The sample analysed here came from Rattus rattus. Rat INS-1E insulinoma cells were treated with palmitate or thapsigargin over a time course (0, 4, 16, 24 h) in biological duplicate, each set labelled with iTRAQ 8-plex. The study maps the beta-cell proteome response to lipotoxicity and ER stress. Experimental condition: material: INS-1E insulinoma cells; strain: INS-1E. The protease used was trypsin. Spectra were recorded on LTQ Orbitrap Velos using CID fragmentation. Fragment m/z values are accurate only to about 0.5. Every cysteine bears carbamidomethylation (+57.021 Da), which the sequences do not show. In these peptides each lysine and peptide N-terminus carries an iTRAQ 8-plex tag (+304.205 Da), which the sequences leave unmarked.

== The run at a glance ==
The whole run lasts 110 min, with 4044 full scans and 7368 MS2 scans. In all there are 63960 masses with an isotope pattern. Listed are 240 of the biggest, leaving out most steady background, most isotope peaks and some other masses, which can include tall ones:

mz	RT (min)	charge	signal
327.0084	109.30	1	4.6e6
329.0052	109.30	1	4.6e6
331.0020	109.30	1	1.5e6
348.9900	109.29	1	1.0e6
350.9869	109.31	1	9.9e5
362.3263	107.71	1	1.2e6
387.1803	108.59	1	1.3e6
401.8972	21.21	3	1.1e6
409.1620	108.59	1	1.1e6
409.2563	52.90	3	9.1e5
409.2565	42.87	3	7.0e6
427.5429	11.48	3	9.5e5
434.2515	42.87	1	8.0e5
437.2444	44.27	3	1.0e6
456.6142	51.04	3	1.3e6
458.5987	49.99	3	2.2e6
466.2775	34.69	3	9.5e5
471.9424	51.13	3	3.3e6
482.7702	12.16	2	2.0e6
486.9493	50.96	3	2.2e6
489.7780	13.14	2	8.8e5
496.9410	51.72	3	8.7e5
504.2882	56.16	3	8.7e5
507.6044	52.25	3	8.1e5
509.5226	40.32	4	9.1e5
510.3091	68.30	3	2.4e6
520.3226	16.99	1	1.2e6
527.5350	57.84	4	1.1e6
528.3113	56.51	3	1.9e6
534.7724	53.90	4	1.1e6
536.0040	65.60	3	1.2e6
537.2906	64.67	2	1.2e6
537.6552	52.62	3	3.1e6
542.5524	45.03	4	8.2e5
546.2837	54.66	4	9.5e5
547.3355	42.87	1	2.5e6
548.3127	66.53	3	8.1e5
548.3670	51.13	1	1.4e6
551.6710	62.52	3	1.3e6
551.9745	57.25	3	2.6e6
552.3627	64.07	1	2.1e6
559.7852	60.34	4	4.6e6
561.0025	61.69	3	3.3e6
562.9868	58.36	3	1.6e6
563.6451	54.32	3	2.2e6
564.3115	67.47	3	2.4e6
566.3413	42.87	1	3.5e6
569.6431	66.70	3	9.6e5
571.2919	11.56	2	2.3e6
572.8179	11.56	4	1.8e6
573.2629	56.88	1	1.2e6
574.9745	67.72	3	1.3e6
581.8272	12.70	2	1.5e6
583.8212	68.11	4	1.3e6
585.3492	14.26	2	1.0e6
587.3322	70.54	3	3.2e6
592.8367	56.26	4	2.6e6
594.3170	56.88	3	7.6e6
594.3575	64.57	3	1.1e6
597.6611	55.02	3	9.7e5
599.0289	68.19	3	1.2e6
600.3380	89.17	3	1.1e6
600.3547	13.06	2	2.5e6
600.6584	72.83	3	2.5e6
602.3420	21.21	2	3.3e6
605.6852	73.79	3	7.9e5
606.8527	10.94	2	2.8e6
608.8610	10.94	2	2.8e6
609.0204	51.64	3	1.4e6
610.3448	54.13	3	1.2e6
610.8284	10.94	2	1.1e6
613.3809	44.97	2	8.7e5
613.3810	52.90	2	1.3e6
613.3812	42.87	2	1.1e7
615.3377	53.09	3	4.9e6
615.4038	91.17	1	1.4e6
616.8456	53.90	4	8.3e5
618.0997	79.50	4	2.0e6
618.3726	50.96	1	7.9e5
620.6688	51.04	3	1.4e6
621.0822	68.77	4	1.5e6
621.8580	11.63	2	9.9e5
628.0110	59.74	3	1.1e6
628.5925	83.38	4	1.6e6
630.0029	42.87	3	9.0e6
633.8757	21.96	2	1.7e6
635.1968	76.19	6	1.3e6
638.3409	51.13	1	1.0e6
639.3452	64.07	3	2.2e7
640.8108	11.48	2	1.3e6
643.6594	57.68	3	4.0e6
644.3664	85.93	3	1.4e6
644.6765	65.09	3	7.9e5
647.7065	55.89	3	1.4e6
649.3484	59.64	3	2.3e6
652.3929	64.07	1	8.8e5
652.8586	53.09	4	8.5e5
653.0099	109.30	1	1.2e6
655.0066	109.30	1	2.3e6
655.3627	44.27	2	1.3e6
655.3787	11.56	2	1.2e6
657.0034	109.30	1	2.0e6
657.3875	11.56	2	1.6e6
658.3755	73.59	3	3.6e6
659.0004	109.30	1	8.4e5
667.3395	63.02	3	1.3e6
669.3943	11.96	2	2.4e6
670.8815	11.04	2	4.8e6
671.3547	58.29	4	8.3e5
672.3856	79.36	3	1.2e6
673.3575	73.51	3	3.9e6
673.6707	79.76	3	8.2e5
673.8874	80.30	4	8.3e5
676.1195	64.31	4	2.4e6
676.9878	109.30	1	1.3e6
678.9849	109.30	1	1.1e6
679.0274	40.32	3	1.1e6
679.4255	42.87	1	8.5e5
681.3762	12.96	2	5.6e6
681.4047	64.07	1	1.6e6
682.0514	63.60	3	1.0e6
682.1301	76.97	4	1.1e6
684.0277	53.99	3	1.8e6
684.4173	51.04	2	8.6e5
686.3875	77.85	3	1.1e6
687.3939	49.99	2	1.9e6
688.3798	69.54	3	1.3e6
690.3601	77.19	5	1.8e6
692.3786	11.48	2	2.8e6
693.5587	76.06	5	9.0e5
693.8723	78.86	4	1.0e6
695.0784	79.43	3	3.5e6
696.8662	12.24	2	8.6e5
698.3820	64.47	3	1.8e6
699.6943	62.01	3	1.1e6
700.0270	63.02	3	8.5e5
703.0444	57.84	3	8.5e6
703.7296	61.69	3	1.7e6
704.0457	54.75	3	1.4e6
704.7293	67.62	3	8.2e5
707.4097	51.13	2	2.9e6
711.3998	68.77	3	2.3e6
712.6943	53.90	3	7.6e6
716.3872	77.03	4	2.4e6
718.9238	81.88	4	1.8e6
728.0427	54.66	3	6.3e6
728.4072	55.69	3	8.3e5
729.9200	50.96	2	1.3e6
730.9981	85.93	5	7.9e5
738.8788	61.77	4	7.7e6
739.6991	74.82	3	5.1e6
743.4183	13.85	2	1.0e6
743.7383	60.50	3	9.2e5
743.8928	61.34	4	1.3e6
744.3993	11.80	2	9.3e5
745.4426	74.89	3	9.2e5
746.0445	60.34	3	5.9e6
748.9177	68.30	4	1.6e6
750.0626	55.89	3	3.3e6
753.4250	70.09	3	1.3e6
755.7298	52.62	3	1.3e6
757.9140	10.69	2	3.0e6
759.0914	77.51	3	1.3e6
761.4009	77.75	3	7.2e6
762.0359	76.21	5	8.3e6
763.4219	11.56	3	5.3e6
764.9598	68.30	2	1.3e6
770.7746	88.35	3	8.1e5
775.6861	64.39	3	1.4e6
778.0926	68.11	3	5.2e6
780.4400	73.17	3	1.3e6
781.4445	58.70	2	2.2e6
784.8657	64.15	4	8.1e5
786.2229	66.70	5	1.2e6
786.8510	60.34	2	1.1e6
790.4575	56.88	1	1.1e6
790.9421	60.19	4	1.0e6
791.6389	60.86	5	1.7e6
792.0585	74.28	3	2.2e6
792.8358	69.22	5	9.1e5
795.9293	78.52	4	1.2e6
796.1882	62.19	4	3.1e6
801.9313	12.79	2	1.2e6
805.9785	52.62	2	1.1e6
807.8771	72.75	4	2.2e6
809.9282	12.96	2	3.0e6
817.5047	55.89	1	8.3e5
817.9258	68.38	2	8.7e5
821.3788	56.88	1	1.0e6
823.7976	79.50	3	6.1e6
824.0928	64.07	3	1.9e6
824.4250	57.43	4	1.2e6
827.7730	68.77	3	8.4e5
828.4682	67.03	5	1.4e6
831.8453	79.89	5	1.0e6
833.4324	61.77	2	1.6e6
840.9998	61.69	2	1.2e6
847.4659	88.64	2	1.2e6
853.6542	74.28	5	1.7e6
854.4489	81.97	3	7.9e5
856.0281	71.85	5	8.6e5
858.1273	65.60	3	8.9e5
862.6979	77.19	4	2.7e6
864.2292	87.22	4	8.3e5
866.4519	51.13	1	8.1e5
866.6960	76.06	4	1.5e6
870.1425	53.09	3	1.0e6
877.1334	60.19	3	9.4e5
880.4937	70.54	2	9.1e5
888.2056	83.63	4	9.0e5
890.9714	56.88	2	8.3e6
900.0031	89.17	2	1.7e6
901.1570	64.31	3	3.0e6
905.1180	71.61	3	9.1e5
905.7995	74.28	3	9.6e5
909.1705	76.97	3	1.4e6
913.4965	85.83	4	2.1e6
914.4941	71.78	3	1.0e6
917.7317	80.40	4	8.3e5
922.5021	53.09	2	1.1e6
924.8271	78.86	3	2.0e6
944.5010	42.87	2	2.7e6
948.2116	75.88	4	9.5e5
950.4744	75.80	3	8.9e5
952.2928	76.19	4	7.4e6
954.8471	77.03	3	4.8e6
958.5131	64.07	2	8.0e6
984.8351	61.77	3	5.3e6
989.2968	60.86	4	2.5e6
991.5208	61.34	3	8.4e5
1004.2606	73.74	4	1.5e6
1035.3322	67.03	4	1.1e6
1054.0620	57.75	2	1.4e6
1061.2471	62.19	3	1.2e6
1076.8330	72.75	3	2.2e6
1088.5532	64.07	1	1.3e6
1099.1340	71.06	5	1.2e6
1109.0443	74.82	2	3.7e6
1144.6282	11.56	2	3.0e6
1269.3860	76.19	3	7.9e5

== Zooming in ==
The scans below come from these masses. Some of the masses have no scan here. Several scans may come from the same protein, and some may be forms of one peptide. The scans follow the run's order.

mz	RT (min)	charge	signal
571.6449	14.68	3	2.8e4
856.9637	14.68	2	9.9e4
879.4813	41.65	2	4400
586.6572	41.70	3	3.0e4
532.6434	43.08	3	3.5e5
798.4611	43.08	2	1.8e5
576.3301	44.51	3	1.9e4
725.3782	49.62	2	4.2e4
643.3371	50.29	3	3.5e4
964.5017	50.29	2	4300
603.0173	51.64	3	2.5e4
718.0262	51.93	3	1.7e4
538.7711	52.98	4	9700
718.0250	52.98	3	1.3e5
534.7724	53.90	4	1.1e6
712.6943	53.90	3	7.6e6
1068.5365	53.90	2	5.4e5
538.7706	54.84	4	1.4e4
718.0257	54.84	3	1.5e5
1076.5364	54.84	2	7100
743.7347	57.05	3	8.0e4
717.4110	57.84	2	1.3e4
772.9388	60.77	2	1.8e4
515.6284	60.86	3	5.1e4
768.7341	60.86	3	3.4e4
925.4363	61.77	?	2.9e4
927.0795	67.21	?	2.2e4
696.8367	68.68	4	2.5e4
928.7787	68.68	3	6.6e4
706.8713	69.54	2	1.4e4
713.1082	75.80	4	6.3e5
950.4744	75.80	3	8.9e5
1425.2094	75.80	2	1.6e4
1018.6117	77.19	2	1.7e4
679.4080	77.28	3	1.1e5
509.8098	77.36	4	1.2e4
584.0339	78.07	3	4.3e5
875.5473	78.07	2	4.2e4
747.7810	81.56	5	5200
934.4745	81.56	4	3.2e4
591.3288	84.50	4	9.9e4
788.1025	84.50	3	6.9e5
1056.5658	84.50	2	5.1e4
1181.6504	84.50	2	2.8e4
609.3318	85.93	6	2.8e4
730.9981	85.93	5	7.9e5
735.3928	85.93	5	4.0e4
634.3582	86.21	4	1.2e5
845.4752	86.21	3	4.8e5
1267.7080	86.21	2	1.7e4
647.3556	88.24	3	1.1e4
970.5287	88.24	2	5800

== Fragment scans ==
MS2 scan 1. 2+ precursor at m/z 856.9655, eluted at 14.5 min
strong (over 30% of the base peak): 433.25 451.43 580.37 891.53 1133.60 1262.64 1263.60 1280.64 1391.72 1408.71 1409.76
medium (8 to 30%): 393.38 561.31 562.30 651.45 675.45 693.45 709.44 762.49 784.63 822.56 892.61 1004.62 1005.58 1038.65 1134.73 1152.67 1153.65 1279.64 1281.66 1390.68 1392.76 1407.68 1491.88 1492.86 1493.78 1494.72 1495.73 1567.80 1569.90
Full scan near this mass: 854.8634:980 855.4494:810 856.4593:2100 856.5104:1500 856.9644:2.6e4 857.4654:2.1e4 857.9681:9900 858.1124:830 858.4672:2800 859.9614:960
Putative peptide: QQNSELEEK
Chance of being right: 99%
From: Golgin subfamily A member 2 (Golga2, Q62839, Rattus norvegicus)
Fragment annotation: b1 = 433.25, y1 = 451.43, b2 = 561.31, y2 = 580.37, b3 = 675.45, y3 = 709.44, b4 = 762.49, y4 = 822.56, b5 = 891.53, b5 isotope = 892.61, b6 = 1004.62, b6 isotope = 1005.58, y6 = 1038.65, b7 = 1133.60, b7 isotope = 1134.73, y7 = 1152.67, y7 isotope = 1153.65, b8 = 1262.64, b8 isotope = 1263.60, y8 = 1280.64, y8 isotope = 1281.66

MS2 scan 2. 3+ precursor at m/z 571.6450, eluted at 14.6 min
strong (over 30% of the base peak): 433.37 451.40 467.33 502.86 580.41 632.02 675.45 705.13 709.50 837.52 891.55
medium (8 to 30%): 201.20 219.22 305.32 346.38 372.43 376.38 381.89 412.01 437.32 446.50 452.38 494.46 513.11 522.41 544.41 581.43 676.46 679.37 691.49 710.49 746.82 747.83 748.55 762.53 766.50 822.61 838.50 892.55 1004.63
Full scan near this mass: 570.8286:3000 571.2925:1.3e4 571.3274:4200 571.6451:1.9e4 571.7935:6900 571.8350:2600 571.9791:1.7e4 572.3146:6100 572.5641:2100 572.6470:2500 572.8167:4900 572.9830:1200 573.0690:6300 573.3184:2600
The same neutral mass as scan 1, at another charge and at about the same time. Shared peaks include scan 1's b3, b4, b5, b6, y1, y2, y3 and y4.
Putative peptide: QQNSELEEK
Chance of being right: 99%
From: Golgin subfamily A member 2 (Golga2, Q62839, Rattus norvegicus)
Fragment annotation: b4 2+ = 381.89, y4 2+ = 412.01, b1 = 433.37, b5-H2O 2+ = 437.32, b5 2+ = 446.50, y1 = 451.40, y1 isotope = 452.38, b6 2+ = 502.86, b2-NH3 = 544.41, y2 = 580.41, y2 isotope = 581.43, b8 2+ = 632.02, b3 = 675.45, b3 isotope = 676.46, y3-H2O = 691.49, y3 = 709.50, y3 isotope = 710.49, b4 = 762.53, y4 = 822.61, b5 = 891.55, b5 isotope = 892.55, b6 = 1004.63

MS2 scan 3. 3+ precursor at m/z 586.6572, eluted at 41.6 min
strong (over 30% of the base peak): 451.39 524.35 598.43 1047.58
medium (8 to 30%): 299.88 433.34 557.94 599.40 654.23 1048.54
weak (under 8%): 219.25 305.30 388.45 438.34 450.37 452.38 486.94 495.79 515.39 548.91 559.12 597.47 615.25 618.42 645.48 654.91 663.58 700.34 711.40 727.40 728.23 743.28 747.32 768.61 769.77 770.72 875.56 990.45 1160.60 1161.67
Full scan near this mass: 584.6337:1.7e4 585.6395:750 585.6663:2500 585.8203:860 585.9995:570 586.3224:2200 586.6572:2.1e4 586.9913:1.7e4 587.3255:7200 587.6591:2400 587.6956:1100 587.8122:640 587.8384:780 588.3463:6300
Putative peptide: QGQEQDGIFK
Chance of being right: 99%
From: NBAS subunit of NRZ tethering complex (Nbas, F1M0U5, Rattus norvegicus)
Fragment annotation: y2 2+ = 299.88, b5 2+ = 438.34, y1 = 451.39, y1 isotope = 452.38, b6-H2O 2+ = 486.94, b6 2+ = 495.79, b7-H2O 2+ = 515.39, b7 2+ = 524.35, y2 = 598.43, y2 isotope = 599.40, b3 = 618.42, b9-H2O 2+ = 645.48, b9 2+ or y9-H2O 2+ = 654.23, y9 2+ = 663.58, y3 = 711.40, b4 = 747.32, y4 = 768.61, b5 = 875.56, b6 = 990.45, b7 = 1047.58, b7 isotope = 1048.54, b8 = 1160.60, b8 isotope = 1161.67

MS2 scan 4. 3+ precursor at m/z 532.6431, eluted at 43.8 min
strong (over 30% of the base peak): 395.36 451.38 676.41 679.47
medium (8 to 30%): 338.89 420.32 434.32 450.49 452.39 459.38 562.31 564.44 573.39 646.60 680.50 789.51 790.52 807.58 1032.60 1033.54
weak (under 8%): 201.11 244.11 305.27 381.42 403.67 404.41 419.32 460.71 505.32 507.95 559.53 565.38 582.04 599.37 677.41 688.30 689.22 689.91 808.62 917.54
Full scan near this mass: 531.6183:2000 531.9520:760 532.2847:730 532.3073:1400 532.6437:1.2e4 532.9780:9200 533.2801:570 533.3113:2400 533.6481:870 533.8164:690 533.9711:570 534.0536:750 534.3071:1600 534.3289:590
Putative peptide: EQNLQDIK
Chance of being right: 99%
From: Alpha-adducin (Add1, Q63028, Rattus norvegicus)
Fragment annotation: b3 2+ = 338.89, b4 2+ = 395.36, y4 2+ = 404.41, b1 = 434.32, b5-H2O 2+ = 450.49, y1 = 451.38, y1 isotope = 452.39, b5 2+ = 459.38, y5 2+ = 460.71, b6-H2O 2+ = 507.95, b2 = 562.31, y2 = 564.44, y2 isotope = 565.38, y7 2+ = 582.04, b3 = 676.41, b3 isotope = 677.41, y3 = 679.47, y3 isotope = 680.50, b4 = 789.51, b4 isotope = 790.52, y4 = 807.58, y4 isotope = 808.62, b5 = 917.54, b6 = 1032.60, b6 isotope = 1033.54

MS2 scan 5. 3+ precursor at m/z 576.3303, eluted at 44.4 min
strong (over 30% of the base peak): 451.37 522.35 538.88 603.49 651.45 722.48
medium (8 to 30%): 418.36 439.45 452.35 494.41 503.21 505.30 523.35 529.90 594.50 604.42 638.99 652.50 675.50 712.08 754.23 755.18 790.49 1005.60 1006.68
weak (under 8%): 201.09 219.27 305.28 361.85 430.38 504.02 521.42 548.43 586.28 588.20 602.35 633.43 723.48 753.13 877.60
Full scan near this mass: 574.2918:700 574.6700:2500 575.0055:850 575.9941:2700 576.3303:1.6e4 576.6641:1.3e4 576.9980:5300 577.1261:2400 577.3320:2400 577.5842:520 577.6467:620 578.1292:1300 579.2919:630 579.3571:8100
Putative peptide: LSVADSQAEAK
Chance of being right: 99%
From: Stalled ribosome sensor GCN1 (Gcn1, F1LRI5, Rattus norvegicus)
Fragment annotation: y4 2+ = 361.85, b1 = 418.36, b6-H2O 2+ = 430.38, b6 2+ = 439.45, y1 = 451.37, y1 isotope = 452.35, b7-H2O 2+ = 494.41, b7 2+ = 503.21, b2 = 505.30, y2 = 522.35, y2 isotope = 523.35, b8-H2O 2+ = 529.90, b8 2+ = 538.88, b9-H2O 2+ = 594.50, b9 2+ = 603.49, y3-H2O = 633.43, b10 2+ = 638.99, y3 = 651.45, y3 isotope = 652.50, b4 = 675.50, y4 = 722.48, y4 isotope = 723.48, b5 = 790.49, b6 = 877.60, b7 = 1005.60, b7 isotope = 1006.68

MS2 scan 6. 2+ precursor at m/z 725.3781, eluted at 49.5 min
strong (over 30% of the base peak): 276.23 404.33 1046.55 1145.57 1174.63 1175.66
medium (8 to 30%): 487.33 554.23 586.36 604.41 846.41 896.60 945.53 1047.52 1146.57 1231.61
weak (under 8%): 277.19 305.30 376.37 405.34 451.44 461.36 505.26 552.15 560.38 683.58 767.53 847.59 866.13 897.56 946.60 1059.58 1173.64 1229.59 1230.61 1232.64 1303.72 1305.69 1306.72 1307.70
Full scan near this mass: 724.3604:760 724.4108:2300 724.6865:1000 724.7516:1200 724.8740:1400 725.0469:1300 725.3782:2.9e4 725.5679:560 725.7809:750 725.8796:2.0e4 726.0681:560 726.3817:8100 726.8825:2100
Putative peptide: VTVYEYDTR
Chance of being right: 99%
From: Kelch repeat and BTB domain containing 7 (Kbtbd7, A0A8I6AT07, Rattus norvegicus)
Fragment annotation: y2 = 276.23, a1 = 376.37, b1 = 404.33, b1 isotope = 405.34, b2-H2O = 487.33, b2 = 505.26, y4 = 554.23, b3-H2O = 586.36, b3 = 604.41, b4 = 767.53, y6 = 846.41, y6 isotope = 847.59, b5 = 896.60, b5 isotope = 897.56, y7 = 945.53, y7 isotope = 946.60, y8 = 1046.55, y8 isotope = 1047.52, b6 = 1059.58, b7 = 1174.63, b7 isotope = 1175.66

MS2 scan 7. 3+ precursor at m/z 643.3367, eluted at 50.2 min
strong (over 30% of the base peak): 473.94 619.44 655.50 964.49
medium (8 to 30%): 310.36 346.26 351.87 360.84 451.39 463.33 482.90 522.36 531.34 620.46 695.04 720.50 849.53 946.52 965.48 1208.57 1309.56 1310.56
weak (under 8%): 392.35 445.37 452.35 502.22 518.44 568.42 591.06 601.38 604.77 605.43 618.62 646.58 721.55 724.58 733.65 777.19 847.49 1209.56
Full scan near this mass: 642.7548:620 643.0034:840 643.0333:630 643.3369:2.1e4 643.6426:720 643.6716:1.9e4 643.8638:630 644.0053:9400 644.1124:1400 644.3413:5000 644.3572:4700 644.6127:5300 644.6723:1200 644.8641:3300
Putative peptide: SAPCEDPFTPAK
Chance of being right: 99%
From: Nuclear pore complex protein Nup153 (Nup153, P49791, Rattus norvegicus)
Fragment annotation: y3 2+ = 310.36, y4 2+ or b4 2+ = 360.84, b1 = 392.35, b2-H2O = 445.37, y1 = 451.39, y1 isotope = 452.35, b2 = 463.33, b6-H2O 2+ or y6-H2O 2+ = 473.94, b6 2+ or y6 2+ = 482.90, y2 = 522.36, b7 2+ or y7-H2O 2+ = 531.34, y3-H2O = 601.38, y3 = 619.44, y3 isotope = 620.46, b9-H2O 2+ = 646.58, b9 2+ = 655.50, b10-H2O 2+ = 695.04, y4 = 720.50, y4 isotope = 721.55, y10-H2O 2+ = 724.58, y10 2+ = 733.65, b5 or y5-H2O = 849.53, b6-H2O or y6-H2O = 946.52, b6 = 964.49, b6 isotope = 965.48, b8 = 1208.57, b8 isotope = 1209.56, b9 = 1309.56, b9 isotope = 1310.56

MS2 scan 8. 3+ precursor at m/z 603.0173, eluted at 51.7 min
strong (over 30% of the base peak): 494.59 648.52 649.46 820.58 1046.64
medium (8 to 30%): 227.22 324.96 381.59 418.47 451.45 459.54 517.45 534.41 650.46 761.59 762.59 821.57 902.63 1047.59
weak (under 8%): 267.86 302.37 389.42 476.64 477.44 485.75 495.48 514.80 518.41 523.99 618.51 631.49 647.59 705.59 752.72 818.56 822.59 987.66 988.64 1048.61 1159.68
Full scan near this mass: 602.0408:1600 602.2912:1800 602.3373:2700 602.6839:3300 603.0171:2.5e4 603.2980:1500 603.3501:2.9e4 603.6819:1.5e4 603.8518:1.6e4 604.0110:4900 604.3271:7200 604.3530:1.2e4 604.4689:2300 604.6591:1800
Putative peptide: LVTSDPEINT(-18.01)K
Chance of being right: 90%
From: Nuclear migration protein nudC (Nudc, Q63525, Rattus norvegicus)
Fragment annotation: y2 2+ = 267.86, y3 2+ = 324.96, y4 2+ = 381.59, b1 = 418.47, y1 = 451.45, b6 2+ = 459.54, y6 2+ = 494.59, b7-H2O 2+ = 514.80, b2 = 517.45, b2 isotope = 518.41, b7 2+ = 523.99, y2 = 534.41, b3 = 618.51, y3-NH3 = 631.49, y3 = 648.52, y3 isotope = 649.46, b4 = 705.59, y4 = 761.59, b5 = 820.58, b5 isotope = 821.57, y6 = 987.66, b7 = 1046.64, b7 isotope = 1047.59, b8 = 1159.68

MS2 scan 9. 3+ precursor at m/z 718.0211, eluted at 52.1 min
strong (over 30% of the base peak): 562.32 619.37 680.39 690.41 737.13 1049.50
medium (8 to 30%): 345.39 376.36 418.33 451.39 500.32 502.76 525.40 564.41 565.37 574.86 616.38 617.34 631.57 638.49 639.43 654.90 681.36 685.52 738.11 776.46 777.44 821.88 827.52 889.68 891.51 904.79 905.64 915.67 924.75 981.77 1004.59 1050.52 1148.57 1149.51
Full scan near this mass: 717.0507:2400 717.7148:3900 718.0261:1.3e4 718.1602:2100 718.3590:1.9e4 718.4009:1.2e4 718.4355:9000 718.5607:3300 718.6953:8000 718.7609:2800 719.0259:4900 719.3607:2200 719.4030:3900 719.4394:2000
Putative peptide: IM(+15.99)DPNIVGSEH(+15.99)YDVAR
Chance of being right: 55%
Not ruled out: anything else (confidence 45%)
From: ATP synthase F(1) complex catalytic subunit beta, mitochondrial (Atp5f1b, P10719, Rattus norvegicus), if the peptide is right
Fragment annotation: y3 = 345.39, b1 = 418.33, y9 2+ = 525.40, b2 = 565.37, y10 2+ = 574.86, y11 2+ = 631.57, b3 = 680.39, b3 isotope = 681.36, y13 2+ = 737.13, y6 = 776.46, b5 = 891.51, b13 2+ = 904.79, b6 = 1004.59, y9 = 1049.50, y9 isotope = 1050.52, y10 = 1148.57

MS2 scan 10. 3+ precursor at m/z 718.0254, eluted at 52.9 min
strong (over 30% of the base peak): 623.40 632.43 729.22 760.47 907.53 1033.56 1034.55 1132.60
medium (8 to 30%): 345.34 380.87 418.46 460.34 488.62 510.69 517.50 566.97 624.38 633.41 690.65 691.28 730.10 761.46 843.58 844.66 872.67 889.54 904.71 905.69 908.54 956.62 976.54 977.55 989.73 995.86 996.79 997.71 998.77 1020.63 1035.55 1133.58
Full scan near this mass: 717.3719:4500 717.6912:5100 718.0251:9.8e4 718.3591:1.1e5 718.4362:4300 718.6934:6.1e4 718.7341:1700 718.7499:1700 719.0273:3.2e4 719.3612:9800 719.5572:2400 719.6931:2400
Putative peptide: IM(+31.99)DPNIVGSEHYDVAR
Chance of being right: 85%
Not ruled out: anything else (confidence 15%)
From: ATP synthase F(1) complex catalytic subunit beta, mitochondrial (Atp5f1b, P10719, Rattus norvegicus)
Fragment annotation: y3 = 345.34, y6 2+ = 380.87, b1 = 418.46, y4 = 460.34, y9 2+ = 517.50, y10 2+ = 566.97, y5 = 623.40, y5 isotope = 624.38, b9 2+ = 632.43, y13 2+ = 729.22, y6 = 760.47, y6 isotope = 761.46, y7 = 889.54, b13 2+ = 904.71, b5 = 907.53, b5 isotope = 908.54, y8 = 976.54, y8 isotope = 977.55, b15 2+ = 989.73, b6 = 1020.63, y9 = 1033.56, y9 isotope = 1034.55, y10 = 1132.60, y10 isotope = 1133.58

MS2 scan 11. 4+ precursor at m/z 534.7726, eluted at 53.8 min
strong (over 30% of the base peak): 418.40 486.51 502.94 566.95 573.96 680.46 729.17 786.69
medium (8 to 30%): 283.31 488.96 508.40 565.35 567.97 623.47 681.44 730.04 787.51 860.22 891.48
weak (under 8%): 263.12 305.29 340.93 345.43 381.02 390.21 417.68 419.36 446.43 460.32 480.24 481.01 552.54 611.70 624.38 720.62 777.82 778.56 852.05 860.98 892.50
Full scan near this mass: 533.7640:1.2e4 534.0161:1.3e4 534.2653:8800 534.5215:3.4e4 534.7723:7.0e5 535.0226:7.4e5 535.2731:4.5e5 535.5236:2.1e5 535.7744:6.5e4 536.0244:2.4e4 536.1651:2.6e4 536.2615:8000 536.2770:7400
Relative to scan 10, this peptide measures about 15.99 Da lighter. The peaks in common include that scan's b1, y4, y6 2+, y10 2+ and y13 2+. Shifted by that mass: scan 10's b5 to 891.48.
Putative peptide: IM(+15.99)DPNIVGSEHYDVAR
Chance of being right: 99%
From: ATP synthase F(1) complex catalytic subunit beta, mitochondrial (Atp5f1b, P10719, Rattus norvegicus)
Fragment annotation: b2 2+ = 283.31, y6 2+ = 381.02, b1 = 418.40, b1 isotope = 419.36, y4 = 460.32, y13 3+ = 486.51, y8 2+ = 488.96, b6 2+ = 502.94, y9-H2O 2+ = 508.40, b2 = 565.35, y10 2+ = 566.95, y15 3+ = 573.96, y5 or y11 2+ = 623.47, b3 or y12 2+ = 680.46, y13 2+ = 729.17, y14 2+ = 786.69, y15 2+ = 860.22, b5 = 891.48, b5 isotope = 892.50

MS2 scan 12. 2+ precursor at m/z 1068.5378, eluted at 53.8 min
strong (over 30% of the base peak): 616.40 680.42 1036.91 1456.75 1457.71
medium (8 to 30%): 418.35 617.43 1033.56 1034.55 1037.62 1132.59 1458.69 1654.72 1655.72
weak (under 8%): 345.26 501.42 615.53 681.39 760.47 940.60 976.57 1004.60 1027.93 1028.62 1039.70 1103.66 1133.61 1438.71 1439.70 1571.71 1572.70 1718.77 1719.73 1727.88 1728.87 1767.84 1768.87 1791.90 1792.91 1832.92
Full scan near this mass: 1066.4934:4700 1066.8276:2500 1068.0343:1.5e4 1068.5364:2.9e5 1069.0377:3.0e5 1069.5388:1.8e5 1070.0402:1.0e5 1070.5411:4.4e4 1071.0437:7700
Against scan 10, this peptide measures about 15.99 Da lighter. Shared peaks include scan 10's b1, y3, y6, y9 and y10. Moved by the same mass: that scan's b6 to 1004.60.
Putative peptide: IM(+15.99)DPNIVGSEHYDVAR
Chance of being right: 99%
From: ATP synthase F(1) complex catalytic subunit beta, mitochondrial (Atp5f1b, P10719, Rattus norvegicus)
Fragment annotation: y3 = 345.26, b1 = 418.35, b3 = 680.42, b3 isotope = 681.39, y6 = 760.47, b6 = 1004.60, y9 = 1033.56, y9 isotope = 1034.55, b7 = 1103.66, y10 = 1132.59, y10 isotope = 1133.61, y13-H2O = 1438.71, y13-NH3 = 1439.70, y13 = 1456.75, y13 isotope = 1457.71, y14 = 1571.71, y15 = 1718.77, b13 = 1791.90, b13 isotope = 1792.91

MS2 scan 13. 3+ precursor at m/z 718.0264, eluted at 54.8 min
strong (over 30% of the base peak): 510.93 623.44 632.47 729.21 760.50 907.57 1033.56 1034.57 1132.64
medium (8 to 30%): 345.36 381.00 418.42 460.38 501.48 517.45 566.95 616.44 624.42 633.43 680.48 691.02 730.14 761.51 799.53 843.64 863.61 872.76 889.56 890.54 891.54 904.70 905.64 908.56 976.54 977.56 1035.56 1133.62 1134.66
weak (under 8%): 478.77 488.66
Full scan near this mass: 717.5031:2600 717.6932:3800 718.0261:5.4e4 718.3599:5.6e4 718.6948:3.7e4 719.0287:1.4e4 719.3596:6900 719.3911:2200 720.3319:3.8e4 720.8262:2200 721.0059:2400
Same precursor as scan 10, but 2 min later. The peaks in common include scan 10's y6 2+, y7, y8, y9, y9 2+, y10, y10 2+ and y13 2+.
Putative peptide: IM(+31.99)DPNIVGSEHYDVAR
Chance of being right: 85%
Not ruled out: anything else (confidence 15%)
From: ATP synthase F(1) complex catalytic subunit beta, mitochondrial (Atp5f1b, P10719, Rattus norvegicus)
Fragment annotation: y3 = 345.36, y6 2+ = 381.00, b1 = 418.42, y4 = 460.38, y8 2+ = 488.66, y9 2+ = 517.45, y10 2+ = 566.95, y5 = 623.44, y5 isotope = 624.42, b9 2+ = 632.47, y12 2+ = 680.48, y13 2+ = 729.21, y6 = 760.50, y6 isotope = 761.51, y7 = 889.56, b13 2+ = 904.70, b5 = 907.57, b5 isotope = 908.56, y8 = 976.54, y8 isotope = 977.56, y9 = 1033.56, y9 isotope = 1034.57, y10 = 1132.64, y10 isotope = 1133.62

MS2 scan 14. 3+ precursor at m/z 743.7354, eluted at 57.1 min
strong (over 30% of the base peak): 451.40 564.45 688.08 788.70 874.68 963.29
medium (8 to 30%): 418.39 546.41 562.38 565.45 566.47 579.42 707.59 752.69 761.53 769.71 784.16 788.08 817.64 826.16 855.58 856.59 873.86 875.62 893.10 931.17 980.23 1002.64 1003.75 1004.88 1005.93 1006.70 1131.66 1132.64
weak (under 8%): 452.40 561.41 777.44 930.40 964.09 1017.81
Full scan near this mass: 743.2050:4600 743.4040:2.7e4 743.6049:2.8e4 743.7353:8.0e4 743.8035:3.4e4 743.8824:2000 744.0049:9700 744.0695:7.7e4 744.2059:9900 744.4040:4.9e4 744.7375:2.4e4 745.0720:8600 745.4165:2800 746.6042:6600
Putative peptide: LQSQLQENEEFQK
Chance of being right: 99%
From: Microtubule-actin cross-linking factor 1 (Macf1, D3ZHV2, Rattus norvegicus)
Fragment annotation: b1 = 418.39, y1 = 451.40, y1 isotope = 452.40, b2 = 546.41, y2-H2O = 561.41, y2-NH3 = 562.38, b7 2+ = 566.47, y2 = 579.42, b9 2+ = 688.08, b10 2+ = 752.69, b4 = 761.53, b11 2+ = 826.16, y4 = 855.58, b5 = 874.68, b5 isotope = 875.62, b6 = 1002.64, b6 isotope = 1003.75, b7 = 1131.66, b7 isotope = 1132.64

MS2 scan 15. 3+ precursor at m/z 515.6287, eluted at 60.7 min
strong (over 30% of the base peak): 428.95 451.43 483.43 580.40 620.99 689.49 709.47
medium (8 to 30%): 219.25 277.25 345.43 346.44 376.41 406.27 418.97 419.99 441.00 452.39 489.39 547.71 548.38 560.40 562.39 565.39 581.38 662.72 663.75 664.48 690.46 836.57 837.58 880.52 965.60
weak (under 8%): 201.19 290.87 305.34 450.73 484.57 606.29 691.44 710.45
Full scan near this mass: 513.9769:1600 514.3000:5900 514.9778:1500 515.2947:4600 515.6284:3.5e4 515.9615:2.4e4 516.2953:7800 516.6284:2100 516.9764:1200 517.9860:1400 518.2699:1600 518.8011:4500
Putative peptide: ALAEFEEK
Chance of being right: 99%
From: Protein FAM133B (Fam133b, Q505I5, Rattus norvegicus)
Fragment annotation: y2 2+ = 290.87, b4 2+ = 345.43, b1 = 376.41, b5 2+ = 418.97, y4 2+ = 428.95, y1 = 451.43, y1 isotope = 452.39, b6 2+ = 483.43, b2 = 489.39, b7 2+ = 547.71, b3 = 560.40, y2-H2O = 562.39, y2 = 580.40, y2 isotope = 581.38, b4 = 689.49, b4 isotope = 690.46, y3 = 709.47, y3 isotope = 710.45, b5 = 836.57, b5 isotope = 837.58, b6 = 965.60

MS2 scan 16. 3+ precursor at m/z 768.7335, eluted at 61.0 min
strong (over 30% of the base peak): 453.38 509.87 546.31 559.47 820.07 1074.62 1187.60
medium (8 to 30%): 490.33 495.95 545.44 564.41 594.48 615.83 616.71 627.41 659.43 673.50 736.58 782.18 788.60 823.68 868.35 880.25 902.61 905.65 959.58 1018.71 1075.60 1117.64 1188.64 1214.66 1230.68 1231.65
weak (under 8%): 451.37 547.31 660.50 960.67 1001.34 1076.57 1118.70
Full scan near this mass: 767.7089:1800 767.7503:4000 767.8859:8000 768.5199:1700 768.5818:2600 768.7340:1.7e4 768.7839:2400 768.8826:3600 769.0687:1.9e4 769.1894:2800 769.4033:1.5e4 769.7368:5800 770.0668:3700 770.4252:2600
Putative peptide: GQHYDLVLN(+0.98)GNEIGGGSIR
Chance of being right: 98%
From: Aspartate--tRNA ligase, mitochondrial (Dars2, Q3KRD0, Rattus norvegicus)
Fragment annotation: b5 2+ = 453.38, b2 = 490.33, b6 2+ = 509.87, y6 = 546.31, y6 isotope = 547.31, b7 2+ = 559.47, y12 2+ = 594.48, b8 2+ = 615.83, b3 = 627.41, y7 = 659.43, y7 isotope = 660.50, b9 2+ = 673.50, y8 = 788.60, b12 2+ = 823.68, b13 2+ = 880.25, y9 = 902.61, y10 = 959.58, y10 isotope = 960.67, b6 = 1018.71, y11 = 1074.62, y11 isotope = 1075.60, b7 = 1117.64, b7 isotope = 1118.70, y12 = 1187.60, y12 isotope = 1188.64, b8 = 1230.68

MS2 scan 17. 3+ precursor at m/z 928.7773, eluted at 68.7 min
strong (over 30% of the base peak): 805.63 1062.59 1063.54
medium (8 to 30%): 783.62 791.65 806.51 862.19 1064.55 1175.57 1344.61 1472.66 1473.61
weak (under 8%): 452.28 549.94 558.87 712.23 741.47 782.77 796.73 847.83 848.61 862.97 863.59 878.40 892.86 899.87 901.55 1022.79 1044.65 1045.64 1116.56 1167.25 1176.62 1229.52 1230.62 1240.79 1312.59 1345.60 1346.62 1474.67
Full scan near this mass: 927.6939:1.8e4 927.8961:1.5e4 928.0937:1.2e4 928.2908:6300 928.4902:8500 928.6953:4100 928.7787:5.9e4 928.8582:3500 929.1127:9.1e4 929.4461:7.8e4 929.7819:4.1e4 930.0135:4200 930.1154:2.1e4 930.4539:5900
Putative peptide: FSSDCNTIDQHIPSTLECLSR
Chance of being right: 99%
From: ATP-binding cassette sub-family C member 8 (Abcc8, Q09429, Rattus norvegicus)
Fragment annotation: b1 = 452.28, b4 = 741.47, b11 2+ = 805.63, b12 2+ = 862.19, y7 = 878.40, y9 = 1062.59, y9 isotope = 1063.54, y20 2+ = 1167.25, y10 = 1175.57, y10 isotope = 1176.62, b8 = 1229.52, b8 isotope = 1230.62, y11 = 1312.59, b9 = 1344.61, b9 isotope = 1345.60, b10 = 1472.66, b10 isotope = 1473.61

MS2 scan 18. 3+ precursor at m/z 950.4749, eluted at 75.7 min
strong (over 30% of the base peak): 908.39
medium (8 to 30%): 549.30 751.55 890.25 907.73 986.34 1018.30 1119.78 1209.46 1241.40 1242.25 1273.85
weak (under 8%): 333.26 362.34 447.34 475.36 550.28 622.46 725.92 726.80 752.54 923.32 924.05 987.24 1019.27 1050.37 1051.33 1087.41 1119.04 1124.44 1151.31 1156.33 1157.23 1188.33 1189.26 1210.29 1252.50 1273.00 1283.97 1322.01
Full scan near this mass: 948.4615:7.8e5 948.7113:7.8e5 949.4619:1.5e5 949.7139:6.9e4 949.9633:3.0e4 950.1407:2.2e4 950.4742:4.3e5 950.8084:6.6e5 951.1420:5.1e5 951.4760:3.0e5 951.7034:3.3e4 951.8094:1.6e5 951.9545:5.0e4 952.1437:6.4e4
Putative peptide: GIFEPFGRIESIQLM(+15.99)M(+15.99)DSETGR
Chance of being right: 90%
From: RNA-binding protein 39 (Rbm39, Q5BJP4, Rattus norvegicus)
Fragment annotation: y3 = 333.26, b1 = 362.34, a2 = 447.34, b2 = 475.36, y5 = 549.30, y5 isotope = 550.28, b3 = 622.46, b10 2+ = 725.92, b4 = 751.55, b4 isotope = 752.54, b13 2+ = 890.25, y18 2+ = 1050.37, b17 2+ = 1151.31, y20 2+ = 1188.33, b9 = 1322.01

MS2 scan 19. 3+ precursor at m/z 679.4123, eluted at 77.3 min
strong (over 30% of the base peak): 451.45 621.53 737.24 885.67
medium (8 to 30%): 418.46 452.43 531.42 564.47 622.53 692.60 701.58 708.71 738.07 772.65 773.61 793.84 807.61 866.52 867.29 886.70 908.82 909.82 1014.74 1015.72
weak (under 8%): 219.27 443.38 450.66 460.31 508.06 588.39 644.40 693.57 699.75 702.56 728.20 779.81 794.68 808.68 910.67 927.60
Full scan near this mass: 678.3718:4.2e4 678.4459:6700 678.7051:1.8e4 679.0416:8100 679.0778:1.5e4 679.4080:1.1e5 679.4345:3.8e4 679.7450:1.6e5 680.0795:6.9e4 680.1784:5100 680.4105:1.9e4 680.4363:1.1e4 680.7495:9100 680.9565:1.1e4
Putative peptide: ILGLAIESQDAGIK
Chance of being right: 99%
From: Synaptosomal-associated protein 23 (Snap23, O70377, Rattus norvegicus)
Fragment annotation: b1 = 418.46, b6 2+ = 443.38, y1 = 451.45, y1 isotope = 452.43, b7 2+ = 508.06, b2 = 531.42, y2 = 564.47, b3 = 588.39, y3 = 621.53, y3 isotope = 622.53, y4 = 692.60, y4 isotope = 693.57, b4 = 701.58, b4 isotope = 702.56, b11 2+ = 708.71, b12-H2O 2+ = 728.20, b12 2+ = 737.24, b5 = 772.65, b5 isotope = 773.61, b13 2+ = 793.84, y5 = 807.61, y5 isotope = 808.68, b6 = 885.67, b6 isotope = 886.70, b7 = 1014.74, b7 isotope = 1015.72

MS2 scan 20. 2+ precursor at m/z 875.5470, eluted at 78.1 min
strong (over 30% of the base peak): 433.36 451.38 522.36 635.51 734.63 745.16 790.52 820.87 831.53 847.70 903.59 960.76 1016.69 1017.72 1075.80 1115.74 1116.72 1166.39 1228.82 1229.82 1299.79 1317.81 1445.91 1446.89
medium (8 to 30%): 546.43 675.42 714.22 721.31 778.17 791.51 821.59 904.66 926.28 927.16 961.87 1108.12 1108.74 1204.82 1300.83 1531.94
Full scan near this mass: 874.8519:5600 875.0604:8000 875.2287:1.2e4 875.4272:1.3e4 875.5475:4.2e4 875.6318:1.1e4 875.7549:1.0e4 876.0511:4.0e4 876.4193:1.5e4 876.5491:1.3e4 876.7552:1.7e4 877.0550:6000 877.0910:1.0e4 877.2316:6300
Putative peptide: QLEDILVLAK
Chance of being right: 99%
From: Microtubule-actin cross-linking factor 1 (Macf1, D3ZHV2, Rattus norvegicus)
Fragment annotation: b1 = 433.36, y1 = 451.38, y2 = 522.36, b2 = 546.43, y3 = 635.51, b3 = 675.42, y4 = 734.63, b4 = 790.52, b4 isotope = 791.51, y5 = 847.70, b5 = 903.59, b5 isotope = 904.66, y6 = 960.76, y6 isotope = 961.87, b6 = 1016.69, b6 isotope = 1017.72, y7 = 1075.80, b7 = 1115.74, b7 isotope = 1116.72, y8 = 1204.82, b8 = 1228.82, b8 isotope = 1229.82, b9 = 1299.79, b9 isotope = 1300.83, y9 = 1317.81

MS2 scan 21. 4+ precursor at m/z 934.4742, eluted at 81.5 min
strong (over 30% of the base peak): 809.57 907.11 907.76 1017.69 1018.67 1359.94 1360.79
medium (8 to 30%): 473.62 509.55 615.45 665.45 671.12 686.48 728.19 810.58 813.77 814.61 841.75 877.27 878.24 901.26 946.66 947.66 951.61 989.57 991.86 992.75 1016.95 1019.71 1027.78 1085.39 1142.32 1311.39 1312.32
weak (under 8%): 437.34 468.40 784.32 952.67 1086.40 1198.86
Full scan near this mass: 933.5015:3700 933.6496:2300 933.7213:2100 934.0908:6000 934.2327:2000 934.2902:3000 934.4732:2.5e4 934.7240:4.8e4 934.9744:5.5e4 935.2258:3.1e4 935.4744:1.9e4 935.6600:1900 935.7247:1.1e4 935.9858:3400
Putative peptide: YLLDHAPPEILDAVEENGETCLHQAAALGQR
Chance of being right: 99%
From: Diacylglycerol kinase (Dgkz, A0A8I6GM44, Rattus norvegicus)
Fragment annotation: b1 = 468.40, b6 2+ = 509.55, y6 = 615.45, b9 2+ = 671.12, y7 = 686.48, b11 2+ = 784.32, b4 = 809.57, b4 isotope = 810.58, y15 2+ = 813.77, y8 = 814.61, b12 2+ = 841.75, b13 2+ = 877.27, y25 3+ = 907.11, b5 = 946.66, b5 isotope = 947.66, y9 = 951.61, y9 isotope = 952.67, b6 = 1017.69, b6 isotope = 1018.67, y19 2+ = 1027.78, y20 2+ = 1085.39, y24 2+ = 1311.39, y25 2+ = 1359.94

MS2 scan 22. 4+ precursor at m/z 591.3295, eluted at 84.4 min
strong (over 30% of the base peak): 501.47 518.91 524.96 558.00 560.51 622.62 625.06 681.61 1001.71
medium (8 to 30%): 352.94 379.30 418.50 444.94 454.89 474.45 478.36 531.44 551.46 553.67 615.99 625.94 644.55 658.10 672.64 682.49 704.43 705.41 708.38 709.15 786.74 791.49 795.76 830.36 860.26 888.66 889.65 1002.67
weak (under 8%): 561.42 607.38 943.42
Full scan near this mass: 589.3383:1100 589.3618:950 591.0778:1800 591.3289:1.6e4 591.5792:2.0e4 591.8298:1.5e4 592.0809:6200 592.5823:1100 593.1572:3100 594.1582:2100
Putative peptide: IIIEDLLEATRSPEVGM(+15.99)R
Chance of being right: 99%
From: Stalled ribosome sensor GCN1 (Gcn1, F1LRI5, Rattus norvegicus)
Fragment annotation: y6 2+ = 352.94, y3 = 379.30, b1 = 418.50, y12 3+ = 454.89, y8 2+ = 474.45, y4 = 478.36, b6 2+ = 501.47, y9 2+ = 524.96, b2 = 531.44, y10-H2O 2+ = 551.46, b7 2+ = 558.00, y10 2+ = 560.51, y5 = 607.38, y11-H2O 2+ = 615.99, b8 2+ = 622.62, y11 2+ = 625.06, b3 = 644.55, b9 2+ = 658.10, y12 2+ = 681.61, y6 = 704.43, y6 isotope = 705.41, b10 2+ = 708.38, b11 2+ = 786.74, y7 = 791.49, y14 2+ = 795.76, b12 2+ = 830.36, y15 2+ = 860.26, b5 = 888.66, b5 isotope = 889.65, b14 2+ = 943.42, b6 = 1001.71, b6 isotope = 1002.67

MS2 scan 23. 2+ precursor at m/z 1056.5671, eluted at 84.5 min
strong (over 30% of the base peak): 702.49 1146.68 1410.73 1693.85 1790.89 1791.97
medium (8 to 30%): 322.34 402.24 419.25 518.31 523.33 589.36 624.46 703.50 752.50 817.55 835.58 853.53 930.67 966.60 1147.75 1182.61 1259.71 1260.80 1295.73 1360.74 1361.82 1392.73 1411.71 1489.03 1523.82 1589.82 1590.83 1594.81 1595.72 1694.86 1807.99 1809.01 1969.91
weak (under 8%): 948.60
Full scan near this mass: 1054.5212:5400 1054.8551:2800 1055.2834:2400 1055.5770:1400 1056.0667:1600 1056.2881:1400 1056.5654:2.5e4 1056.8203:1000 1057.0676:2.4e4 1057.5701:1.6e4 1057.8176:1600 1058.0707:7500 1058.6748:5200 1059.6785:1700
Putative peptide: W(+31.99)TQTLSELDLAVPFR
Chance of being right: 90%
From: Nuclear migration protein nudC (Nudc, Q63525, Rattus norvegicus)
Fragment annotation: y2 = 322.34, y3-NH3 = 402.24, y3 = 419.25, y4 = 518.31, b1 = 523.33, y5 = 589.36, b2 = 624.46, y6 = 702.49, y6 isotope = 703.50, b3 = 752.50, y7 = 817.55, b4-H2O = 835.58, b4 = 853.53, y8 = 930.67, b5-H2O = 948.60, b5 = 966.60, y10 = 1146.68, y10 isotope = 1147.75, b7 = 1182.61, y11 = 1259.71, y11 isotope = 1260.80, b8 = 1295.73, y12 = 1360.74, y12 isotope = 1361.82, b9-H2O = 1392.73, b9 = 1410.73, b9 isotope = 1411.71, b10 = 1523.82, y14 = 1589.82, y14 isotope = 1590.83, b11 = 1594.81, b11 isotope = 1595.72, b12 = 1693.85, b12 isotope = 1694.86, b13 = 1790.89, b13 isotope = 1791.97

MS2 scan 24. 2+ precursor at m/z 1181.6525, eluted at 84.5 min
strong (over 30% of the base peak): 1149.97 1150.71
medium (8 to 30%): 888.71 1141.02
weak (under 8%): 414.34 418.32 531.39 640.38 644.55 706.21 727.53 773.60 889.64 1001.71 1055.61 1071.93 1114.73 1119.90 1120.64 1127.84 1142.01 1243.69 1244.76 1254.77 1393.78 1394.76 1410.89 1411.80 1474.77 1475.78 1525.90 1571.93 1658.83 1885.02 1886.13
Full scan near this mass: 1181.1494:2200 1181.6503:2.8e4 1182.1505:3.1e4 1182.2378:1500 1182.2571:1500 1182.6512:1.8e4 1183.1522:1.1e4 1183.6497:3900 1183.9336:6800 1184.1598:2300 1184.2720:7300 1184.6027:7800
The same neutral mass as scan 22, in a different charge state and at about the same time. Recurring here: scan 22's b1, b3 and b5.
Putative peptide: IIIEDLLEATRSPEVGM(+15.99)R
Chance of being right: 90%
From: Stalled ribosome sensor GCN1 (Gcn1, F1LRI5, Rattus norvegicus)
Fragment annotation: b1 = 418.32, b3 = 644.55, b5 = 888.71, b5 isotope = 889.64, b7 = 1114.73

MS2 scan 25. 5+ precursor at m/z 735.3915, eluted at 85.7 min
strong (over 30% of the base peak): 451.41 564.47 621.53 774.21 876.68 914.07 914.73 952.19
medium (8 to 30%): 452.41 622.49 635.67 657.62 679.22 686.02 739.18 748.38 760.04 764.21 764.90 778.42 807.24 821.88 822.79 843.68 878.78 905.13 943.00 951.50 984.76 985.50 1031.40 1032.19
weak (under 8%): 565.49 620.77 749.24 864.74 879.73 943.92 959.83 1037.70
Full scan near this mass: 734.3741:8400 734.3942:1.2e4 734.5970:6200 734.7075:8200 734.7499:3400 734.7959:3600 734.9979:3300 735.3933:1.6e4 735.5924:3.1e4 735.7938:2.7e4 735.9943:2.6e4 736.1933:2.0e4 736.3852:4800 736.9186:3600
Putative peptide: QFAPIHAEAPEFIEM(+15.99)SVEQEILVTGIK, carrying a sodium ion in place of a proton (+21.982 Da) at an undetermined site
Chance of being right: 35%
Not ruled out: anything else (confidence 65%)
From: ATP synthase F(1) complex catalytic subunit beta, mitochondrial (Atp5f1b, P10719, Rattus norvegicus), if the peptide is right
Fragment annotation: y1 = 451.41, y1 isotope = 452.41, y2 = 564.47, y2 isotope = 565.49, y3 = 621.53, y3 isotope = 622.49, b9 2+ = 635.67, b4 or b11 2+ = 748.38, b13 2+ = 878.78, b14 2+ = 943.00, y14 2+ = 959.83, y25 3+ = 1032.19

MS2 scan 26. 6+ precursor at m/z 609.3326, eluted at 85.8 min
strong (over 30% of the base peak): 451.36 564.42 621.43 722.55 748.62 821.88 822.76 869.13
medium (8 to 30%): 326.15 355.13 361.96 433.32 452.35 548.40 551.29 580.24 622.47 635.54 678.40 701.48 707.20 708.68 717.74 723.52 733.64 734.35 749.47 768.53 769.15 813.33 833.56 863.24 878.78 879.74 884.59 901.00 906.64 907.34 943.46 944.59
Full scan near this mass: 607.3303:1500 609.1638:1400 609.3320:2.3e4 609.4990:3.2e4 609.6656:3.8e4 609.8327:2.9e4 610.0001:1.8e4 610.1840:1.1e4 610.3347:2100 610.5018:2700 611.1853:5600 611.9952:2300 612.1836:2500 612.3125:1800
Putative peptide: QFAPIHAEAPEFIEM(+15.99)SVEQEILVTGIK
Chance of being right: 90%
From: ATP synthase F(1) complex catalytic subunit beta, mitochondrial (Atp5f1b, P10719, Rattus norvegicus)
Fragment annotation: y4 2+ = 361.96, b1 = 433.32, y1 = 451.36, y1 isotope = 452.35, y2 = 564.42, y3 = 621.43, y3 isotope = 622.47, b9 2+ = 635.54, y4 = 722.55, y4 isotope = 723.52, b11 2+ = 748.62, b12 2+ = 821.88, a5 = 833.56, b13 2+ = 878.78

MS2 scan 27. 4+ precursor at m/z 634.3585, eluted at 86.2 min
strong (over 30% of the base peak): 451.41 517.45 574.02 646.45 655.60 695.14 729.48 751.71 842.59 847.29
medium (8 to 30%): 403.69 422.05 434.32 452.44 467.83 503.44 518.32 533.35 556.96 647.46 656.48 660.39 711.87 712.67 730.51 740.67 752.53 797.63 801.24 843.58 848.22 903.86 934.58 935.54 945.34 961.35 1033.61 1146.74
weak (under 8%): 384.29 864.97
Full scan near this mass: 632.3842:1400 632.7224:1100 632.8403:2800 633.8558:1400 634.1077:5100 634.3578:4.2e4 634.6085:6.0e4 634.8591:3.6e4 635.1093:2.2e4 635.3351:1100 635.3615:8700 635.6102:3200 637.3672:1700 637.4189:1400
Putative peptide: EVICQVLYLGNVIDYK
Chance of being right: 99%
From: OX-2 membrane glycoprotein (Cd200, P04218, Rattus norvegicus)
Fragment annotation: y4 2+ = 422.05, b1 = 434.32, y1 = 451.41, y1 isotope = 452.44, b5 2+ = 467.83, b6 2+ = 517.45, b2 = 533.35, y7 2+ = 556.96, b7 2+ = 574.02, b3 = 646.45, b3 isotope = 647.46, b8 2+ = 655.60, y9 2+ = 695.14, b9 2+ = 711.87, y3 = 729.48, y3 isotope = 730.51, b10 2+ = 740.67, y10 2+ = 751.71, b11 2+ = 797.63, y11 2+ = 801.24, y4 = 842.59, y4 isotope = 843.58, b12 2+ = 847.29, y12 2+ = 864.97, b13 2+ = 903.86, b5 = 934.58, b5 isotope = 935.54, y13 2+ = 945.34, b14 2+ = 961.35, b6 = 1033.61, b7 = 1146.74

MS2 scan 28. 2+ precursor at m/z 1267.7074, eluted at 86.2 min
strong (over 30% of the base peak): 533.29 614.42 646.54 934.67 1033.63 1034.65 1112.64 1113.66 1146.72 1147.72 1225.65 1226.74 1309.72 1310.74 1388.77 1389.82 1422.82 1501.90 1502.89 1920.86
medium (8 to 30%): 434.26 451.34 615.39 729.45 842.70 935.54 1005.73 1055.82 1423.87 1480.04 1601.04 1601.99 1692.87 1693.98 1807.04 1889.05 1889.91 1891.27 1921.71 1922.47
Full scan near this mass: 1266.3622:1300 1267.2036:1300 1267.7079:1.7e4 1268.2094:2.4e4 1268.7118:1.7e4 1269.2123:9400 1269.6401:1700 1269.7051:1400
The same neutral mass as scan 27, in a different charge state and at about the same time. The peaks in common include scan 27's b2, b3, b5, b6, b7, y1, y3 and y4.
Putative peptide: EVICQVLYLGNVIDYK
Chance of being right: 99%
From: OX-2 membrane glycoprotein (Cd200, P04218, Rattus norvegicus)
Fragment annotation: b1 = 434.26, y1 = 451.34, b2 = 533.29, y2 = 614.42, y2 isotope = 615.39, b3 = 646.54, y3 = 729.45, y4 = 842.70, b5 = 934.67, b5 isotope = 935.54, a6 = 1005.73, b6 = 1033.63, b6 isotope = 1034.65, y6 = 1055.82, y7 = 1112.64, y7 isotope = 1113.66, b7 = 1146.72, b7 isotope = 1147.72, y8 = 1225.65, y8 isotope = 1226.74, b8 = 1309.72, b8 isotope = 1310.74, y9 = 1388.77, y9 isotope = 1389.82, b9 = 1422.82, b9 isotope = 1423.87, y10 = 1501.90, y10 isotope = 1502.89, y11 = 1601.04, b12 = 1692.87, b12 isotope = 1693.98, y13 = 1889.05

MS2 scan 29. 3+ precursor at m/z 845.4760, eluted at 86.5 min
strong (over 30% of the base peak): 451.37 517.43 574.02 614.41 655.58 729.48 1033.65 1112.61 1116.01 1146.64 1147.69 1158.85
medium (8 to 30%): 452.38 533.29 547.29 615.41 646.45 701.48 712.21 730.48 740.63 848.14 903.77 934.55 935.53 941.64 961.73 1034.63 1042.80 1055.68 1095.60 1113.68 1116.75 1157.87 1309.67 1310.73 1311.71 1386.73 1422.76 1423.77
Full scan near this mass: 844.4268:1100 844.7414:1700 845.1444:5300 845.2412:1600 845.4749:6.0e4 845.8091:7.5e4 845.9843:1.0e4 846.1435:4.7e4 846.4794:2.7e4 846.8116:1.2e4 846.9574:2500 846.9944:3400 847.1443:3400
Same neutral mass as scan 27, in a different charge state and at about the same time. The peaks in common include scan 27's b7, b7 2+, b8 2+, b9 2+, b10 2+, b13 2+, y1 and y3.
Putative peptide: EVICQVLYLGNVIDYK
Chance of being right: 99%
From: OX-2 membrane glycoprotein (Cd200, P04218, Rattus norvegicus)
Fragment annotation: y1 = 451.37, y1 isotope = 452.38, b6 2+ = 517.43, b2 = 533.29, b7 2+ = 574.02, y2 = 614.41, y2 isotope = 615.41, b3 = 646.45, b8 2+ = 655.58, b9 2+ = 712.21, y3 = 729.48, y3 isotope = 730.48, b10 2+ = 740.63, b13 2+ = 903.77, b5 = 934.55, b5 isotope = 935.53, y5 = 941.64, b6 or b15-H2O 2+ = 1033.65, b15 2+ or y15-NH3 2+ = 1042.80, y6 = 1055.68, y7-NH3 = 1095.60, y7 = 1112.61, y7 isotope = 1113.68, b7 = 1146.64, b7 isotope = 1147.69, b8 = 1309.67, b8 isotope = 1310.73, b9 = 1422.76, b9 isotope = 1423.77

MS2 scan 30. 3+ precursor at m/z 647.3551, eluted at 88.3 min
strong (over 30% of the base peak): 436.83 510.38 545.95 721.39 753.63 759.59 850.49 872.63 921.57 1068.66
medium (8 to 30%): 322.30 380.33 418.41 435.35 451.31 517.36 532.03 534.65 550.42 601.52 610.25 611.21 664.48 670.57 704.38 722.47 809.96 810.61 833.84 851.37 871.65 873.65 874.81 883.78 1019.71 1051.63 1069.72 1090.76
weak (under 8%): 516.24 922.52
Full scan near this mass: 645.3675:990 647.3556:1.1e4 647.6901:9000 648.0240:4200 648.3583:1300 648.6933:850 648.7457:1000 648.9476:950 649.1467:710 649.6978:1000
Putative peptide: LVQNLFAEGNDLFR
Chance of being right: 99%
From: Zinc finger CCCH-type containing 7B (Zc3h7b, A0ABK0L6W0, Rattus norvegicus)
Fragment annotation: y2 = 322.30, b1 = 418.41, y3 = 435.35, b6 2+ = 510.38, b2 = 517.36, b7 2+ = 545.95, y4 = 550.42, b8-H2O 2+ = 601.52, y5 = 664.48, y6 = 721.39, y6 isotope = 722.47, b11 2+ = 753.63, b4 = 759.59, b12 2+ = 809.96, y7 = 850.49, y7 isotope = 851.37, b5 = 872.63, b5 isotope = 873.65, b13 2+ = 883.78, y8 = 921.57, y8 isotope = 922.52, b6 = 1019.71, y9-NH3 = 1051.63, y9 = 1068.66, y9 isotope = 1069.72, b7 = 1090.76

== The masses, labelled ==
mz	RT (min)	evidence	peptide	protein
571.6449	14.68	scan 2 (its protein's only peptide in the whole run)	QQNSELEEK	Golga2 (rests on one peptide)
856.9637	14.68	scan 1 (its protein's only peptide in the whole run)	QQNSELEEK	Golga2 (rests on one peptide)
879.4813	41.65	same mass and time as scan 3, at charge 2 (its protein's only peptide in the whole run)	QGQEQDGIFK	Nbas (rests on one peptide)
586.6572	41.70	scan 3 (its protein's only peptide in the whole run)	QGQEQDGIFK	Nbas (rests on one peptide)
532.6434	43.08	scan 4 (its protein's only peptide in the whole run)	EQNLQDIK	Add1 (rests on one peptide)
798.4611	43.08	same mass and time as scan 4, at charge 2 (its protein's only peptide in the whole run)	EQNLQDIK	Add1 (rests on one peptide)
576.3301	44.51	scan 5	LSVADSQAEAK	Gcn1
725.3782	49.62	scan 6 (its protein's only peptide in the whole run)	VTVYEYDTR	Kbtbd7 (rests on one peptide)
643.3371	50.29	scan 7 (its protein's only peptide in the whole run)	SAPCEDPFTPAK	Nup153 (rests on one peptide)
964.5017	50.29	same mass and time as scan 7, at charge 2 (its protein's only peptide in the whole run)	SAPCEDPFTPAK	Nup153 (rests on one peptide)
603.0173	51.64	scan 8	LVTSDPEINT(-18.01)K	Nudc
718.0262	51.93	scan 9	IM(+15.99)DPNIVGSEH(+15.99)YDVAR (uncertain)	Atp5f1b, if the peptide is right
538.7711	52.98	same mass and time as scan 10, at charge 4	IM(+31.99)DPNIVGSEHYDVAR	Atp5f1b
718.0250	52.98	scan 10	IM(+31.99)DPNIVGSEHYDVAR	Atp5f1b
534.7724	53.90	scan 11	IM(+15.99)DPNIVGSEHYDVAR	Atp5f1b
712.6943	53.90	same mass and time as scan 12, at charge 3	IM(+15.99)DPNIVGSEHYDVAR	Atp5f1b
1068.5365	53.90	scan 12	IM(+15.99)DPNIVGSEHYDVAR	Atp5f1b
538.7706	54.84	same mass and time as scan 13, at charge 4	IM(+31.99)DPNIVGSEHYDVAR	Atp5f1b
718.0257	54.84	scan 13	IM(+31.99)DPNIVGSEHYDVAR	Atp5f1b
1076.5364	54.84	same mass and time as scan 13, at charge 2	IM(+31.99)DPNIVGSEHYDVAR	Atp5f1b
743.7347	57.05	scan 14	LQSQLQENEEFQK	Macf1
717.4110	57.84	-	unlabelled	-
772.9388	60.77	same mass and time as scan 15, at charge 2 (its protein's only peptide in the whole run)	ALAEFEEK	Fam133b (rests on one peptide)
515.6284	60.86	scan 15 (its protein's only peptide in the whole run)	ALAEFEEK	Fam133b (rests on one peptide)
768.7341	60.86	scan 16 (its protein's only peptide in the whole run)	GQHYDLVLN(+0.98)GNEIGGGSIR	Dars2 (rests on one peptide)
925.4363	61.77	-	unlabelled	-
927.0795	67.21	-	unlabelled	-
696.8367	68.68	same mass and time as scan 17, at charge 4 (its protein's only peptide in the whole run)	FSSDCNTIDQHIPSTLECLSR	Abcc8 (rests on one peptide)
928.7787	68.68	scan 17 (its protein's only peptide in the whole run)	FSSDCNTIDQHIPSTLECLSR	Abcc8 (rests on one peptide)
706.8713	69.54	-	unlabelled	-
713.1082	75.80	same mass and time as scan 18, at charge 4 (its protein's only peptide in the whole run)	GIFEPFGRIESIQLM(+15.99)M(+15.99)DSETGR	Rbm39 (rests on one peptide)
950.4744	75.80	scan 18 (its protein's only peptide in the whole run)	GIFEPFGRIESIQLM(+15.99)M(+15.99)DSETGR	Rbm39 (rests on one peptide)
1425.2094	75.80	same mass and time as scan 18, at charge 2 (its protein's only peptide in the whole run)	GIFEPFGRIESIQLM(+15.99)M(+15.99)DSETGR	Rbm39 (rests on one peptide)
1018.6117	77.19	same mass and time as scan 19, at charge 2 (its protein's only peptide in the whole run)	ILGLAIESQDAGIK	Snap23 (rests on one peptide)
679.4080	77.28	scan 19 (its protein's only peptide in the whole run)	ILGLAIESQDAGIK	Snap23 (rests on one peptide)
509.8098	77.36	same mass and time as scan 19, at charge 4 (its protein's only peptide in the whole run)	ILGLAIESQDAGIK	Snap23 (rests on one peptide)
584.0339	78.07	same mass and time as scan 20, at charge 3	QLEDILVLAK	Macf1
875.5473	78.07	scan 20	QLEDILVLAK	Macf1
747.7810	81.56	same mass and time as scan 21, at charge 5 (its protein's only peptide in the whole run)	YLLDHAPPEILDAVEENGETCLHQAAALGQR	Dgkz (rests on one peptide)
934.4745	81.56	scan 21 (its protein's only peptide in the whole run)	YLLDHAPPEILDAVEENGETCLHQAAALGQR	Dgkz (rests on one peptide)
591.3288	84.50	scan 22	IIIEDLLEATRSPEVGM(+15.99)R	Gcn1
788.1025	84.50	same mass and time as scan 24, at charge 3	IIIEDLLEATRSPEVGM(+15.99)R	Gcn1
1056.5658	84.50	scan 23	W(+31.99)TQTLSELDLAVPFR	Nudc
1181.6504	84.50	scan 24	IIIEDLLEATRSPEVGM(+15.99)R	Gcn1
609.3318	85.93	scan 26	QFAPIHAEAPEFIEM(+15.99)SVEQEILVTGIK	Atp5f1b
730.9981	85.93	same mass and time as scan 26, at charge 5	QFAPIHAEAPEFIEM(+15.99)SVEQEILVTGIK	Atp5f1b
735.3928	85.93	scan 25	QFAPIHAEAPEFIEM(+15.99)SVEQEILVTGIK with a sodium ion in place of a proton (+21.982 Da) (unlocalised) (only a guess)	Atp5f1b, if the peptide is right
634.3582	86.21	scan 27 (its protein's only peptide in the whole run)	EVICQVLYLGNVIDYK	Cd200 (rests on one peptide)
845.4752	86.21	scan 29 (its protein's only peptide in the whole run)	EVICQVLYLGNVIDYK	Cd200 (rests on one peptide)
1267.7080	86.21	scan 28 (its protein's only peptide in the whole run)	EVICQVLYLGNVIDYK	Cd200 (rests on one peptide)
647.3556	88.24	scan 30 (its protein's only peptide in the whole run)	LVQNLFAEGNDLFR	Zc3h7b (rests on one peptide)
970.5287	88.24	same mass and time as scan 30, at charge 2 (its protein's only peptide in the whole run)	LVQNLFAEGNDLFR	Zc3h7b (rests on one peptide)

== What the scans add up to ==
- Scans 5, 22 and 24: 2 peptides of Stalled ribosome sensor GCN1 (Gcn1, F1LRI5, Rattus norvegicus). These scans cover residues 499-509 and 2151-2168 of its 2671 residues.
- Scans 8 and 23: 2 peptides of Nuclear migration protein nudC (Nudc, Q63525, Rattus norvegicus). These scans cover residues 175-189 and 258-268 of its 332 residues.
- Scans 10, 11, 12, 13 and 26: 2 peptides of ATP synthase F(1) complex catalytic subunit beta, mitochondrial (Atp5f1b, P10719, Rattus norvegicus). These scans cover residues 162-188 and 407-422 of its 529 residues. Scans 9 and 25 may belong here too.
- Scans 14 and 20: 2 peptides of Microtubule-actin cross-linking factor 1 (Macf1, D3ZHV2, Rattus norvegicus). These scans cover residues 2767-2779 and 3380-3389 of its 5430 residues.